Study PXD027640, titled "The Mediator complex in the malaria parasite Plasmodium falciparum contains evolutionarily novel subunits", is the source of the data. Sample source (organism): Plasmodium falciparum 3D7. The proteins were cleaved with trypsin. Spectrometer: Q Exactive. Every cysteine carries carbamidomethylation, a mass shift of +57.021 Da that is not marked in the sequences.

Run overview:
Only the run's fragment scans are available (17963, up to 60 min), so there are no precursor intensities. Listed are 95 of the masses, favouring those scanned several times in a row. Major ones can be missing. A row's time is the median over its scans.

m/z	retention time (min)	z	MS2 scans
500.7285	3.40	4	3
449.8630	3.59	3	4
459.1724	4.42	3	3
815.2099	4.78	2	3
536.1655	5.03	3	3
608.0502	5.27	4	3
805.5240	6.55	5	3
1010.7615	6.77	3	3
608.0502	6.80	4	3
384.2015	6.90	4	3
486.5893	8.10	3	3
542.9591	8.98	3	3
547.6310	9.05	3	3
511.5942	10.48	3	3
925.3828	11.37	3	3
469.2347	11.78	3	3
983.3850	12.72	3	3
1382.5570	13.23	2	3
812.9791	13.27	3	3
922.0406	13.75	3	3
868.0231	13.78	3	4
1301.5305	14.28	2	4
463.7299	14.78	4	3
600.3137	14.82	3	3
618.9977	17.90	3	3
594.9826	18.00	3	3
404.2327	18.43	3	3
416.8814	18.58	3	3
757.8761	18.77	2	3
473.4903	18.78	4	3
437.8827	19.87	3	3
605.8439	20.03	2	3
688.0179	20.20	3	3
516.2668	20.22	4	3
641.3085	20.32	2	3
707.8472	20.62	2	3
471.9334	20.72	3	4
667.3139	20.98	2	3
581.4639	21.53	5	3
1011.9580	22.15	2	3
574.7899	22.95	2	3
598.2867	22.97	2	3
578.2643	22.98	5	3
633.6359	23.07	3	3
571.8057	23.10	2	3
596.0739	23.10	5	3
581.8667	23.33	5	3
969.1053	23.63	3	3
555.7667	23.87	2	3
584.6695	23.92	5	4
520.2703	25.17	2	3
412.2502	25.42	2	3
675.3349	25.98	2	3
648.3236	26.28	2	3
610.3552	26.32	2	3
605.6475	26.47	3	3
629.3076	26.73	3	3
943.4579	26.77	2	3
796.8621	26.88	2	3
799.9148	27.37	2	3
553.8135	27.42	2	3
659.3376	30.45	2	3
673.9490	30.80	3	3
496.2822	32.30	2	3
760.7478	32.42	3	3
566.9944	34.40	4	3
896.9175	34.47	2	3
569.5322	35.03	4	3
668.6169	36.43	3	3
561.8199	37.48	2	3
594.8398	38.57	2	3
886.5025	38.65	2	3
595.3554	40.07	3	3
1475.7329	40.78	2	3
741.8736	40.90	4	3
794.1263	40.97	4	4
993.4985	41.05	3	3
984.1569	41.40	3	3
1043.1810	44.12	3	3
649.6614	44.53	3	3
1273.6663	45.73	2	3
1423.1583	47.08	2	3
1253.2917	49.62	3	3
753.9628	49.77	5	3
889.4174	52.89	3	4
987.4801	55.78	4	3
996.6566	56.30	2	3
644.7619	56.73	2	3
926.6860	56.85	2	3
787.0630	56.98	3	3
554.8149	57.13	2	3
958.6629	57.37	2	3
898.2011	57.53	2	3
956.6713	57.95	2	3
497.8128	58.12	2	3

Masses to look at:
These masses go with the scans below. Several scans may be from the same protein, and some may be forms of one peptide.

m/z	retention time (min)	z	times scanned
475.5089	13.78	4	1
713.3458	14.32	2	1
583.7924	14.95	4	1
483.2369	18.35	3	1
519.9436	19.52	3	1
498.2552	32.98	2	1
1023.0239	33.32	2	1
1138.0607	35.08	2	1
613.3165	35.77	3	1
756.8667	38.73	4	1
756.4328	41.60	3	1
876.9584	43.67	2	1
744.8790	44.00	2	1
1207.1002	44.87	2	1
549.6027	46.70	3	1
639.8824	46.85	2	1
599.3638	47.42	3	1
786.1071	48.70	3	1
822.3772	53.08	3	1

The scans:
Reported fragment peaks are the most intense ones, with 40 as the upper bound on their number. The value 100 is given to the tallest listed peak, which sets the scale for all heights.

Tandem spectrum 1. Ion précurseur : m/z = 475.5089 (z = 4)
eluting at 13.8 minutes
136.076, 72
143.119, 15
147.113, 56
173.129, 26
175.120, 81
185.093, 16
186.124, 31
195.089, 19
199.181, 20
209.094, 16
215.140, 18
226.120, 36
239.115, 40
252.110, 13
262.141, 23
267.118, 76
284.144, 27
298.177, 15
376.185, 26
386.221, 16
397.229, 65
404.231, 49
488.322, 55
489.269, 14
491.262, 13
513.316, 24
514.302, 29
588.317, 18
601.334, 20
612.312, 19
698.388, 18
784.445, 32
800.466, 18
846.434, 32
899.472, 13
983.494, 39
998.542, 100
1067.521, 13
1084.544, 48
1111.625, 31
Peaks accounted for: 147.113 y1; 262.141 y2; 376.185 y3; 489.269 y4; 846.434 y7; 983.494 y8; 1084.544 y9; 404.231 b4; 588.317 b6; 1067.521 y9-NH3; 386.221 b4-H2O; 298.177 PSL internal
Match: AGKFPSLITHNDKINDK selected as M+1 [near certain, 99%]

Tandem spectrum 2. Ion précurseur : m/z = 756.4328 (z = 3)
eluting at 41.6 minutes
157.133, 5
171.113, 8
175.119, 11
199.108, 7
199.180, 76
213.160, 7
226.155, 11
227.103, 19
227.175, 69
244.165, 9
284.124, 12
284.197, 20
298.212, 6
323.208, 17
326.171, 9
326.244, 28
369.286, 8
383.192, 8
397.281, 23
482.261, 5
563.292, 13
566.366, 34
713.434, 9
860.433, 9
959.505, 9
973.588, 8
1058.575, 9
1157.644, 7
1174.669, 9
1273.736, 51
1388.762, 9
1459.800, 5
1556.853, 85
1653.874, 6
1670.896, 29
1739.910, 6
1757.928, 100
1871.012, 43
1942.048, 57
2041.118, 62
Peaks accounted for: 175.119 y1; 563.292 y5; 1174.669 y11; 1273.736 y12; 1388.762 y13; 1459.800 y14; 1556.853 y15; 1670.896 y16; 1757.928 y17; 1871.012 y18; 1942.048 y19; 2041.118 y20; 227.175 b2; 326.244 b3; 397.281 b4; 860.433 y8-NH3; 959.505 y9-NH3; 1058.575 y10-NH3; 1157.644 y11-NH3; 1653.874 y16-NH3; 1739.910 y17-H2O; 199.180 a2; 369.286 a4; 171.113 VA internal; 213.160 IV internal; 284.124 PAD internal; 284.197 IVA internal; 298.212 VVV internal; 383.192 PADV internal; 482.261 PADVV internal
Match: IIVAISNPADVVVVSARPFGSR [near certain, 99%]

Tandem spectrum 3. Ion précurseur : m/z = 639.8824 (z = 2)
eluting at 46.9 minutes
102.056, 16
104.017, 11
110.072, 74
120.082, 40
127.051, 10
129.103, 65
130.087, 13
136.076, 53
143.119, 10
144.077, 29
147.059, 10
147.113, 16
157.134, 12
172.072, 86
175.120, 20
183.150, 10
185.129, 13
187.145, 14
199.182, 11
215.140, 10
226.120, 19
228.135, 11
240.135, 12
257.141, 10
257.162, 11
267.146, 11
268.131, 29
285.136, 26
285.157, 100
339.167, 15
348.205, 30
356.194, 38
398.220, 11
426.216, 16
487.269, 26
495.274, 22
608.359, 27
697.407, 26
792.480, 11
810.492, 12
Peaks accounted for: 487.269 y4; 697.407 y6; 810.492 y7; 172.072 b2; 285.157 b3; 356.194 b4; 185.129 y2-H2O; 267.146 b3-H2O; 268.131 b3-NH3; 339.167 b4-NH3; 144.077 a2; 257.162 a3; 257.141 HF-CO internal; 285.136 HF internal; 348.205 PLH internal; 398.220 LHF internal; 495.274 PLHF internal; 608.359 PLHFL internal; 110.072 H immonium; 120.082 F immonium
Match: NGLAIIPLHFLA [near certain, 99%]

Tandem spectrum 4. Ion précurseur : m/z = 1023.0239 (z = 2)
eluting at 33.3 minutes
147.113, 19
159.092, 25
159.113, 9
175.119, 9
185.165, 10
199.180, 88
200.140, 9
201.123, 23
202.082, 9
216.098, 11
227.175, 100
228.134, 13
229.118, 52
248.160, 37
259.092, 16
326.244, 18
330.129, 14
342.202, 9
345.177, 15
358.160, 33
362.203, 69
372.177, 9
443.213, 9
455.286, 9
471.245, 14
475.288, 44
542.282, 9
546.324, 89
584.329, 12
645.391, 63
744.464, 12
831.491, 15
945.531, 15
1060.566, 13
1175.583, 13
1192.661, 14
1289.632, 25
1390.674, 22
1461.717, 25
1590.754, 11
Peaks accounted for: 147.113 y1; 248.160 y2; 362.203 y3; 475.288 y4; 546.324 y5; 645.391 y6; 744.464 y7; 831.491 y8; 945.531 y9; 1060.566 y10; 1175.583 y11; 1289.632 y12; 1390.674 y13; 1461.717 y14; 1590.754 y15; 227.175 b2; 326.244 b3; 455.286 b4; 584.329 b5; 345.177 y3-NH3; 199.180 a2; 200.140 LN-CO internal; 201.123 VE-CO internal; 202.082 NS internal; 216.098 TN internal; 228.134 LN internal; 229.118 VE internal; 259.092 EE internal; 330.129 EEA internal; 342.202 IVE internal; 358.160 VEE internal; 471.245 IVEE internal
Match: LIVEEATNDDNSVVALNTK [near certain, 99%]

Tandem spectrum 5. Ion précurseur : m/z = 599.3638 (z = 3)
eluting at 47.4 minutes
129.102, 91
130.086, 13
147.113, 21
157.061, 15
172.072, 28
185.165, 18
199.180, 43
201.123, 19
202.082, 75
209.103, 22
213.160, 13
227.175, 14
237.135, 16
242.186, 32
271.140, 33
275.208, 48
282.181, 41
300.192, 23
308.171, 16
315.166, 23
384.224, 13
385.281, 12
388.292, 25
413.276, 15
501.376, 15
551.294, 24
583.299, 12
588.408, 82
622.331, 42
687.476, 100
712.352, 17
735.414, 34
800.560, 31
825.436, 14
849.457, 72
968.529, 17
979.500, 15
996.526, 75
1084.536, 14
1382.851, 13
Peaks accounted for: 147.113 y1; 275.208 y2; 388.292 y3; 501.376 y4; 588.408 y5; 687.476 y6; 800.560 y7; 1382.851 y12; 202.082 b2; 315.166 b3; 551.294 b5; 622.331 b6; 735.414 b7; 849.457 b8; 996.526 b9; 129.102 y1-H2O; 130.086 y1-NH3; 979.500 b9-NH3; 968.529 a9; 185.165 IV-CO internal; 199.180 LL-CO internal; 201.123 SL internal; 209.103 HA internal; 213.160 IV internal; 227.175 LL internal; 237.135 VH internal; 242.186 LK internal; 282.181 LVS-H2O internal; 300.192 LVS internal; 308.171 VHA internal; 413.276 LVSL internal
Match: SNIVHAINFLVSLLKK [near certain, 99%]

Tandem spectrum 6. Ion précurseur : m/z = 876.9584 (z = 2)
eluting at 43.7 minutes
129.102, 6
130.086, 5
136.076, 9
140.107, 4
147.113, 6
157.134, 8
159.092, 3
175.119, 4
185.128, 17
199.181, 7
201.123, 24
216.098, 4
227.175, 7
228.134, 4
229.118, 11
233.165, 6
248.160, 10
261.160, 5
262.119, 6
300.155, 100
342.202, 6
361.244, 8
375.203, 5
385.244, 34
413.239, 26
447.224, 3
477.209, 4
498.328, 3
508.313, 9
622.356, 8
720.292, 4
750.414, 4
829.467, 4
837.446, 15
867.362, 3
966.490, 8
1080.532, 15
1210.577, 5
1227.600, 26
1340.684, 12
Peaks accounted for: 147.113 y1; 248.160 y2; 361.244 y3; 508.313 y4; 622.356 y5; 750.414 y6; 837.446 y7; 966.490 y8; 1080.532 y9; 1227.600 y10; 1340.684 y11; 185.128 b2; 300.155 b3; 413.239 b4; 129.102 y1-H2O; 130.086 y1-NH3; 1210.577 y10-NH3; 157.134 a2; 385.244 a4; 199.181 II-CO internal; 201.123 DI-CO internal; 216.098 SQ internal; 227.175 II internal; 229.118 DI internal; 233.165 IF-CO internal; 261.160 IF internal; 262.119 FN internal; 342.202 DII internal; 375.203 IFN internal; 477.209 SQNF internal
Match: LADIIFNESQNFLTK [near certain, 99%]

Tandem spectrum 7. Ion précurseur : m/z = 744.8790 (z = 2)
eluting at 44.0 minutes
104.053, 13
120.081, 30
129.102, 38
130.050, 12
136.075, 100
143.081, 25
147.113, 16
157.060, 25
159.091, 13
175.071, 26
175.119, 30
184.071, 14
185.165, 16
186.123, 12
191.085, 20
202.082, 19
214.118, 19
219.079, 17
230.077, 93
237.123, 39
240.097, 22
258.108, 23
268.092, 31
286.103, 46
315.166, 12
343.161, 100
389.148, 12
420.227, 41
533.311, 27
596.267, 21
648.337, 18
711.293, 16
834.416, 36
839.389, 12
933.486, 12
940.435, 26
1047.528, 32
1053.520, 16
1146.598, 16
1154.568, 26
Peaks accounted for: 147.113 y1; 420.227 y3; 533.311 y4; 648.337 y5; 834.416 y6; 933.486 y7; 1047.528 y8; 1146.598 y9; 230.077 b2; 343.161 b3; 129.102 y1-H2O; 202.082 a2; 315.166 a3; 389.148 DIC internal; 159.091 W immonium
Match: NDLVNVWDICLK [near certain, 99%]

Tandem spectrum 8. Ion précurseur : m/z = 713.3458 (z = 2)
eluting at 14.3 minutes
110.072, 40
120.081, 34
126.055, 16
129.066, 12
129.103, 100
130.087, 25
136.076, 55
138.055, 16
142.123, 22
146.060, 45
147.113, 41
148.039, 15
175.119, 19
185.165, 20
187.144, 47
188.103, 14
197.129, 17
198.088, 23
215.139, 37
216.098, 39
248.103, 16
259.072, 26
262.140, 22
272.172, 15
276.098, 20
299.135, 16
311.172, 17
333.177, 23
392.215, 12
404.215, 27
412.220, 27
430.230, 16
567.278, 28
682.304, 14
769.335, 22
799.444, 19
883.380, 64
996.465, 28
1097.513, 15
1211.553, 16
Peaks accounted for: 147.113 y1; 262.140 y2; 333.177 y3; 404.215 y4; 567.278 y5; 682.304 y6; 769.335 y7; 883.380 y8; 996.465 y9; 1097.513 y10; 1211.553 y11; 215.139 b2; 430.230 b4; 129.103 y1-H2O; 130.087 y1-NH3; 197.129 b2-H2O; 311.172 b3-H2O; 412.220 b4-H2O; 187.144 a2; 188.103 TN-CO internal; 198.088 TN-H2O internal; 216.098 TN internal; 136.076 Y immonium
Match: LTNTINSDYAADK [near certain, 99%]

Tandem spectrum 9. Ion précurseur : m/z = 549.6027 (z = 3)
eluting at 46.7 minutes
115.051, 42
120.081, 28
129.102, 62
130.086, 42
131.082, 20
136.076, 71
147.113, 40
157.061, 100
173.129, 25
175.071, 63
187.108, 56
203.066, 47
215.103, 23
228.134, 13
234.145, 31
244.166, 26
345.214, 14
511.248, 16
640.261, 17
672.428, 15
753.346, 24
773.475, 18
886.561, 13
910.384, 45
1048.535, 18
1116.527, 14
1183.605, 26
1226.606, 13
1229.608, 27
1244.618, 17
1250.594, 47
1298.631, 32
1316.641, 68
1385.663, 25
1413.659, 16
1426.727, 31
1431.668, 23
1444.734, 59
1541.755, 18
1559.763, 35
Peaks accounted for: 147.113 y1; 234.145 y2; 1183.605 b11; 1298.631 b12; 1413.659 b13; 129.102 y1-H2O; 130.086 y1-NH3; 1385.663 a13
Match: [Acetyl]-GIKDNINADLSDDSK [toss-up, 40%]

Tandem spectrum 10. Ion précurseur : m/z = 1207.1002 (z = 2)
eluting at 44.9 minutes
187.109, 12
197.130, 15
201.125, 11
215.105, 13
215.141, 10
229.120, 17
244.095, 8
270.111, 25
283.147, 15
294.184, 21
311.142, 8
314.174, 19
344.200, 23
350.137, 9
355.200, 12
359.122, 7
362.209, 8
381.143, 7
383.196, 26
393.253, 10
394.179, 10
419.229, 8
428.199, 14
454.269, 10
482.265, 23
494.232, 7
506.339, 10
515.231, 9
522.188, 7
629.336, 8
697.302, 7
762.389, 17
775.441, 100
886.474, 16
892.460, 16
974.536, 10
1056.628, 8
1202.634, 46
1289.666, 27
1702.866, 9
Peaks accounted for: 294.184 y2; 393.253 y3; 506.339 y4; 775.441 y7; 974.536 y9; 1202.634 y11; 1289.666 y12; 1702.866 y16; 215.141 b2; 362.209 b3; 886.474 y8-NH3; 197.130 b2-H2O; 344.200 b3-H2O; 201.125 LS internal; 229.120 DL internal; 244.095 DQ internal; 270.111 PGD internal; 283.147 FY-CO internal; 311.142 FY internal; 350.137 YGE internal; 359.122 GEGD internal; 383.196 PGDL internal; 428.199 PMAQ internal; 482.265 PGDLV internal; 629.336 PGDLVF internal
Match: ITFYGEGDQLSPMAQPGDLVFK [very likely, 90%]

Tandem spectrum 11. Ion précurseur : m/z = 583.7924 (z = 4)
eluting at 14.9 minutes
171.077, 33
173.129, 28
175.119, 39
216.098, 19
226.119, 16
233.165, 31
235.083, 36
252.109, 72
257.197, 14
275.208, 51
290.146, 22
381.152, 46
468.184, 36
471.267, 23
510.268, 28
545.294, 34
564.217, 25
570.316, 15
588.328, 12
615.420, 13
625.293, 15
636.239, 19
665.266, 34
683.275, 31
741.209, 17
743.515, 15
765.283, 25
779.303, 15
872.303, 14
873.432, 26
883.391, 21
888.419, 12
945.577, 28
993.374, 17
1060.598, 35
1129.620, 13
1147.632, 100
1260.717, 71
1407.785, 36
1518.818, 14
Peaks accounted for: 275.208 y2; 615.420 y5; 743.515 y6; 945.577 y8; 1060.598 y9; 1147.632 y10; 1260.717 y11; 1407.785 y12; 252.109 b2; 381.152 b3; 468.184 b4; 683.275 b6; 257.197 y2-H2O; 1129.620 y10-H2O; 1518.818 y13-NH3; 235.083 b2-NH3; 564.217 b5-H2O; 665.266 b6-H2O; 779.303 b7-H2O; 216.098 NT internal
Match: NHESNTNQFLSDSDKNLIKK [near certain, 99%]
Probably mixed in: IHHSILYGNSDTSFR (3+, m/z 582.96): 175.119 y1; 510.268 y4; 588.328 b5; 625.293 y5; 883.391 y8

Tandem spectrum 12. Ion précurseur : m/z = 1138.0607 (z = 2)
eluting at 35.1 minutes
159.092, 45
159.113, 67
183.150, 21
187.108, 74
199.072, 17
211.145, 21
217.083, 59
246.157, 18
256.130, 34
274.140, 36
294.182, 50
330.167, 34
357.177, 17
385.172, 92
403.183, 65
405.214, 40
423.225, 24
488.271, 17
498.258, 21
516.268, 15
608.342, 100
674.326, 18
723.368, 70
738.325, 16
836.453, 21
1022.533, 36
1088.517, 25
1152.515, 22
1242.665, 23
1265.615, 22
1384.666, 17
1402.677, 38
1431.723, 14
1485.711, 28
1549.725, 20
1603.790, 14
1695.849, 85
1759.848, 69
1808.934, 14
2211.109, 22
Peaks accounted for: no ion series assigned
Match: unknown

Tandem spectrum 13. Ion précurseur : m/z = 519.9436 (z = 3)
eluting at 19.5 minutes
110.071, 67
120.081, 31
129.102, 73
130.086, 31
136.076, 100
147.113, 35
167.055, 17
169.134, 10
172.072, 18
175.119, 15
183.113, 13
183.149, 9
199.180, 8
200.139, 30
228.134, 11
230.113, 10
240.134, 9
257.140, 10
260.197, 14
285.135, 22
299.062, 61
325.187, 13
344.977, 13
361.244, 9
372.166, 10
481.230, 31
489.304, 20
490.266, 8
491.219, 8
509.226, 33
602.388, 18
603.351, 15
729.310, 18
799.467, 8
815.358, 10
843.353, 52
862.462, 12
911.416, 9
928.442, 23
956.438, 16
Peaks accounted for: 147.113 y1; 260.197 y2; 361.244 y3; 489.304 y5; 602.388 y6; 285.135 b2; 372.166 b3; 509.226 b4; 729.310 b6; 843.353 b7; 956.438 b8; 129.102 y1-H2O; 130.086 y1-NH3; 491.219 b4-H2O; 257.140 a2; 481.230 a4; 815.358 a7; 928.442 a8; 172.072 GN internal; 200.139 NI-CO internal; 228.134 NI internal; 230.113 GAT internal; 110.071 H immonium; 120.081 F immonium; 136.076 Y immonium
Match: HFSHYGNILGATIK [near certain, 99%]

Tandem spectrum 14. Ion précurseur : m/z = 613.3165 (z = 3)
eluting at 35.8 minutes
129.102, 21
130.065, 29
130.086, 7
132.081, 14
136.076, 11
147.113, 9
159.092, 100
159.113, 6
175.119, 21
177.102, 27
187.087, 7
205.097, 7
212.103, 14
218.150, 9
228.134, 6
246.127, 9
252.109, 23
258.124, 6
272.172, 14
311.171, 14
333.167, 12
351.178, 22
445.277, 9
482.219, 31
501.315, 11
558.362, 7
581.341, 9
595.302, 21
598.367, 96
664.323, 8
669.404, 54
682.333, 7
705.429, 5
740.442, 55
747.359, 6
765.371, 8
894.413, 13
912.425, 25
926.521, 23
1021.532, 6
Peaks accounted for: no ion series assigned
Match: no confident match

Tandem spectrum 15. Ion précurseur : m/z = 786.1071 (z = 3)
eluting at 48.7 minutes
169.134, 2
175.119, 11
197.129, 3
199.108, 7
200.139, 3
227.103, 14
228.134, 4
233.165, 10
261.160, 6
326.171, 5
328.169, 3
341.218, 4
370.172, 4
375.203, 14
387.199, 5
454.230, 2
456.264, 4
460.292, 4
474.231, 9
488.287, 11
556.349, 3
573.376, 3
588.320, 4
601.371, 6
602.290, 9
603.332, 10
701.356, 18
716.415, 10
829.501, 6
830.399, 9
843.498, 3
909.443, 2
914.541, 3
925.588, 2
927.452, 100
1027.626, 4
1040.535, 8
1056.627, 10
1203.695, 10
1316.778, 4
Peaks accounted for: 175.119 y1; 387.199 y3; 474.231 y4; 602.290 y5; 701.356 y6; 830.399 y7; 927.452 y8; 1040.535 y9; 261.160 b2; 375.203 b3; 488.287 b4; 601.371 b5; 925.588 b8; 1056.627 b9; 1203.695 b10; 1316.778 b11; 370.172 y3-NH3; 909.443 y8-H2O; 233.165 a2; 460.292 a4; 573.376 a5; 169.134 PV-CO internal; 197.129 PV internal; 199.108 PE-CO internal; 200.139 LN-CO internal; 227.103 PE internal; 228.134 LN internal; 326.171 PEV internal; 328.169 PVM internal; 341.218 LNL internal; 454.230 PEVQ internal; 456.264 KPVM internal; 588.320 PVMFL internal
Match: FLNLIKPVMFLLPEVQSPDR [near certain, 99%]

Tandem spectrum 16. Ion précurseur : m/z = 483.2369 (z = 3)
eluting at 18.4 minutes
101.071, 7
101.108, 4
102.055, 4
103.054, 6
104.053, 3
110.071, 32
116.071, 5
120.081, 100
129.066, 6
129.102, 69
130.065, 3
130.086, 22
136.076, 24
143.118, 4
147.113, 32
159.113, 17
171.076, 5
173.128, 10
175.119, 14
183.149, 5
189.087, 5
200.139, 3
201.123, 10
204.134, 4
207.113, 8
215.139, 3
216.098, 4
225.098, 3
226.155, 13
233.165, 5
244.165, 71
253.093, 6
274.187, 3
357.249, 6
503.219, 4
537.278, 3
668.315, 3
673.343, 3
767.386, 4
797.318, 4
Peaks accounted for: 147.113 y1; 244.165 y2; 357.249 y3; 216.098 b2; 797.318 b7; 129.102 y1-H2O; 130.086 y1-NH3; 226.155 y2-H2O; 225.098 DH-CO internal; 253.093 DH internal; 101.108 K immonium; 110.071 H immonium; 120.081 F immonium
Match: TNDHTNNFFIPK [very likely, 90%]

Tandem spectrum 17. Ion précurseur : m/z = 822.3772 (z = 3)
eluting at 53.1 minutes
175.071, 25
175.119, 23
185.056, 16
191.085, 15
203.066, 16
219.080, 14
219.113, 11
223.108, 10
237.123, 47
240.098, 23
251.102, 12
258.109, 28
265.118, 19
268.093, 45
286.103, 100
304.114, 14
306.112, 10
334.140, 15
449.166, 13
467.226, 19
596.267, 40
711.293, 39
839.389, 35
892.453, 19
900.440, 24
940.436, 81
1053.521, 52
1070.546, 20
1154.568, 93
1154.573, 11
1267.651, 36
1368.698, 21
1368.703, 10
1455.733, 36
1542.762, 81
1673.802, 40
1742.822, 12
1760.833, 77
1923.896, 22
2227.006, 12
Peaks accounted for: no ion series assigned
Match: unassigned

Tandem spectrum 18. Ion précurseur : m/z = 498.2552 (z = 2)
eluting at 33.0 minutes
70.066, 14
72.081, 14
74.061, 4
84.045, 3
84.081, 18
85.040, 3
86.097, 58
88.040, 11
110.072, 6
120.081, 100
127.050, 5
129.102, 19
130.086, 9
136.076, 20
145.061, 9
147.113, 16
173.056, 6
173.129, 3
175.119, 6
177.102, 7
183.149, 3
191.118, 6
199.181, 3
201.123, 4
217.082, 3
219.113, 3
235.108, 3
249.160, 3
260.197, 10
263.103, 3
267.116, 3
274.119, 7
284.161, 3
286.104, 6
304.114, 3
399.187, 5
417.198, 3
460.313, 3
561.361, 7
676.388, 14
Peaks accounted for: 147.113 y1; 260.197 y2; 460.313 y4; 561.361 y5; 676.388 y6; 173.056 b2; 129.102 y1-H2O; 130.086 y1-NH3; 88.040 a1; 145.061 a2; 173.129 SL-CO internal; 201.123 SL internal; 217.082 DT internal; 235.108 FD-CO internal; 263.103 FD internal; 286.104 DTS-H2O internal; 304.114 DTS internal; 417.198 DTSL internal; 74.061 T immonium; 84.081 K-NH3 immonium; 86.097 L/I immonium; 120.081 F immonium
Match: DGFDTSLLK [near certain, 99%]

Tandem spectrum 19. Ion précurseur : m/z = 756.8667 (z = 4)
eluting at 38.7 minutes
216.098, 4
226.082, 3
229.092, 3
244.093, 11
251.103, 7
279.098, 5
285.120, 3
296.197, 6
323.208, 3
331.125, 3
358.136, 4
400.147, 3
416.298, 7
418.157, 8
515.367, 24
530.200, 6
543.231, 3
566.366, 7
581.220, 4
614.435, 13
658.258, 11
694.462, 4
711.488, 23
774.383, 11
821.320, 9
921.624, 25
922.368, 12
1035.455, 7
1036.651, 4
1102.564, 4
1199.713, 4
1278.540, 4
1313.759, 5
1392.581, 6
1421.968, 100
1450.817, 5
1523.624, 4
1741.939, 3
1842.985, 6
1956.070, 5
Peaks accounted for: 416.298 y3; 515.367 y4; 614.435 y5; 711.488 y6; 921.624 y8; 1036.651 y9; 1199.713 y10; 1313.759 y11; 1450.817 y12; 1741.939 y15; 1842.985 y16; 1956.070 y17; 418.157 b4; 581.220 b5; 694.462 y6-NH3; 285.120 b3-H2O; 400.147 b4-H2O; 296.197 PVV internal; 331.125 SQD internal; 358.136 NNE internal; 530.200 HNYD internal
Match: SSQDYMNNELTYGAHNYDPIPVVLKR [near certain, 99%]

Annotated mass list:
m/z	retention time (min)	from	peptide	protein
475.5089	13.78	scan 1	AGKFPSLITHNDKINDK selected as M+1	60S ribosomal protein L1, putative (Q8IL58)
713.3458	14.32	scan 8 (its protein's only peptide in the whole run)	LTNTINSDYAADK	NAD(P)-binding protein, putative (C0H4A1) (rests on one peptide)
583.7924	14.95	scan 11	NHESNTNQFLSDSDKNLIKK	MI domain-containing protein (Q8ILY0)
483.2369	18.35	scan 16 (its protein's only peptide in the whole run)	TNDHTNNFFIPK	PH domain-containing protein (Q8IHV2) (rests on one peptide)
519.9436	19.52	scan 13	HFSHYGNILGATIK	RNA-binding protein, putative (C0H5J5)
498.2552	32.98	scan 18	DGFDTSLLK	MI domain-containing protein (Q8ILY0)
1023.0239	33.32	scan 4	LIVEEATNDDNSVVALNTK	Cell division cycle protein 48 homologue, putative (C6KT34)
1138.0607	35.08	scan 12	unknown	-
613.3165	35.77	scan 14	unknown	-
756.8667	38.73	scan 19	SSQDYMNNELTYGAHNYDPIPVVLKR	OAT
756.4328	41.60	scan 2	IIVAISNPADVVVVSARPFGSR	RPS2
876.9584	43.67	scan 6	LADIIFNESQNFLTK	MI domain-containing protein (Q8ILY0)
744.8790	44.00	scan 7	NDLVNVWDICLK	OAT
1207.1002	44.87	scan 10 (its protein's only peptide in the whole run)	ITFYGEGDQLSPMAQPGDLVFK	Protein SIS1 (O96212) (rests on one peptide)
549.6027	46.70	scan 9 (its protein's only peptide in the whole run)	[Acetyl]-GIKDNINADLSDDSK (only a guess)	Uncharacterized protein (A0A5K1K8E0), if the peptide is right (rests on one peptide)
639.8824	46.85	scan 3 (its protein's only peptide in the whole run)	NGLAIIPLHFLA	U3 small nucleolar RNA-interacting protein 2, putative (Q8I5F1) (rests on one peptide)
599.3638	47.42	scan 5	SNIVHAINFLVSLLKK	60S ribosomal protein L1, putative (Q8IL58)
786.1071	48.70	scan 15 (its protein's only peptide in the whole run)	FLNLIKPVMFLLPEVQSPDR	Protein transport protein SEC61 subunit alpha (Q8IDN6) (rests on one peptide)
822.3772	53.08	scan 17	unknown	-

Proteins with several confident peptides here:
- Scans 1 and 5: 2 peptides of 60S ribosomal protein L1, putative (PF3D7_1441200, Q8IL58). These scans cover residues 130-146 and 180-195 of its 217 residues.
- Scans 6, 11 and 18: 3 peptides of MI domain-containing protein (PF3D7_1411500, Q8ILY0). These scans cover residues 61-80 and 153-176 of its 947 residues.
- Scans 7 and 19: 2 peptides of Ornithine aminotransferase (OAT, Q6LFH8). These scans cover residues 9-34 and 356-367 of its 414 residues.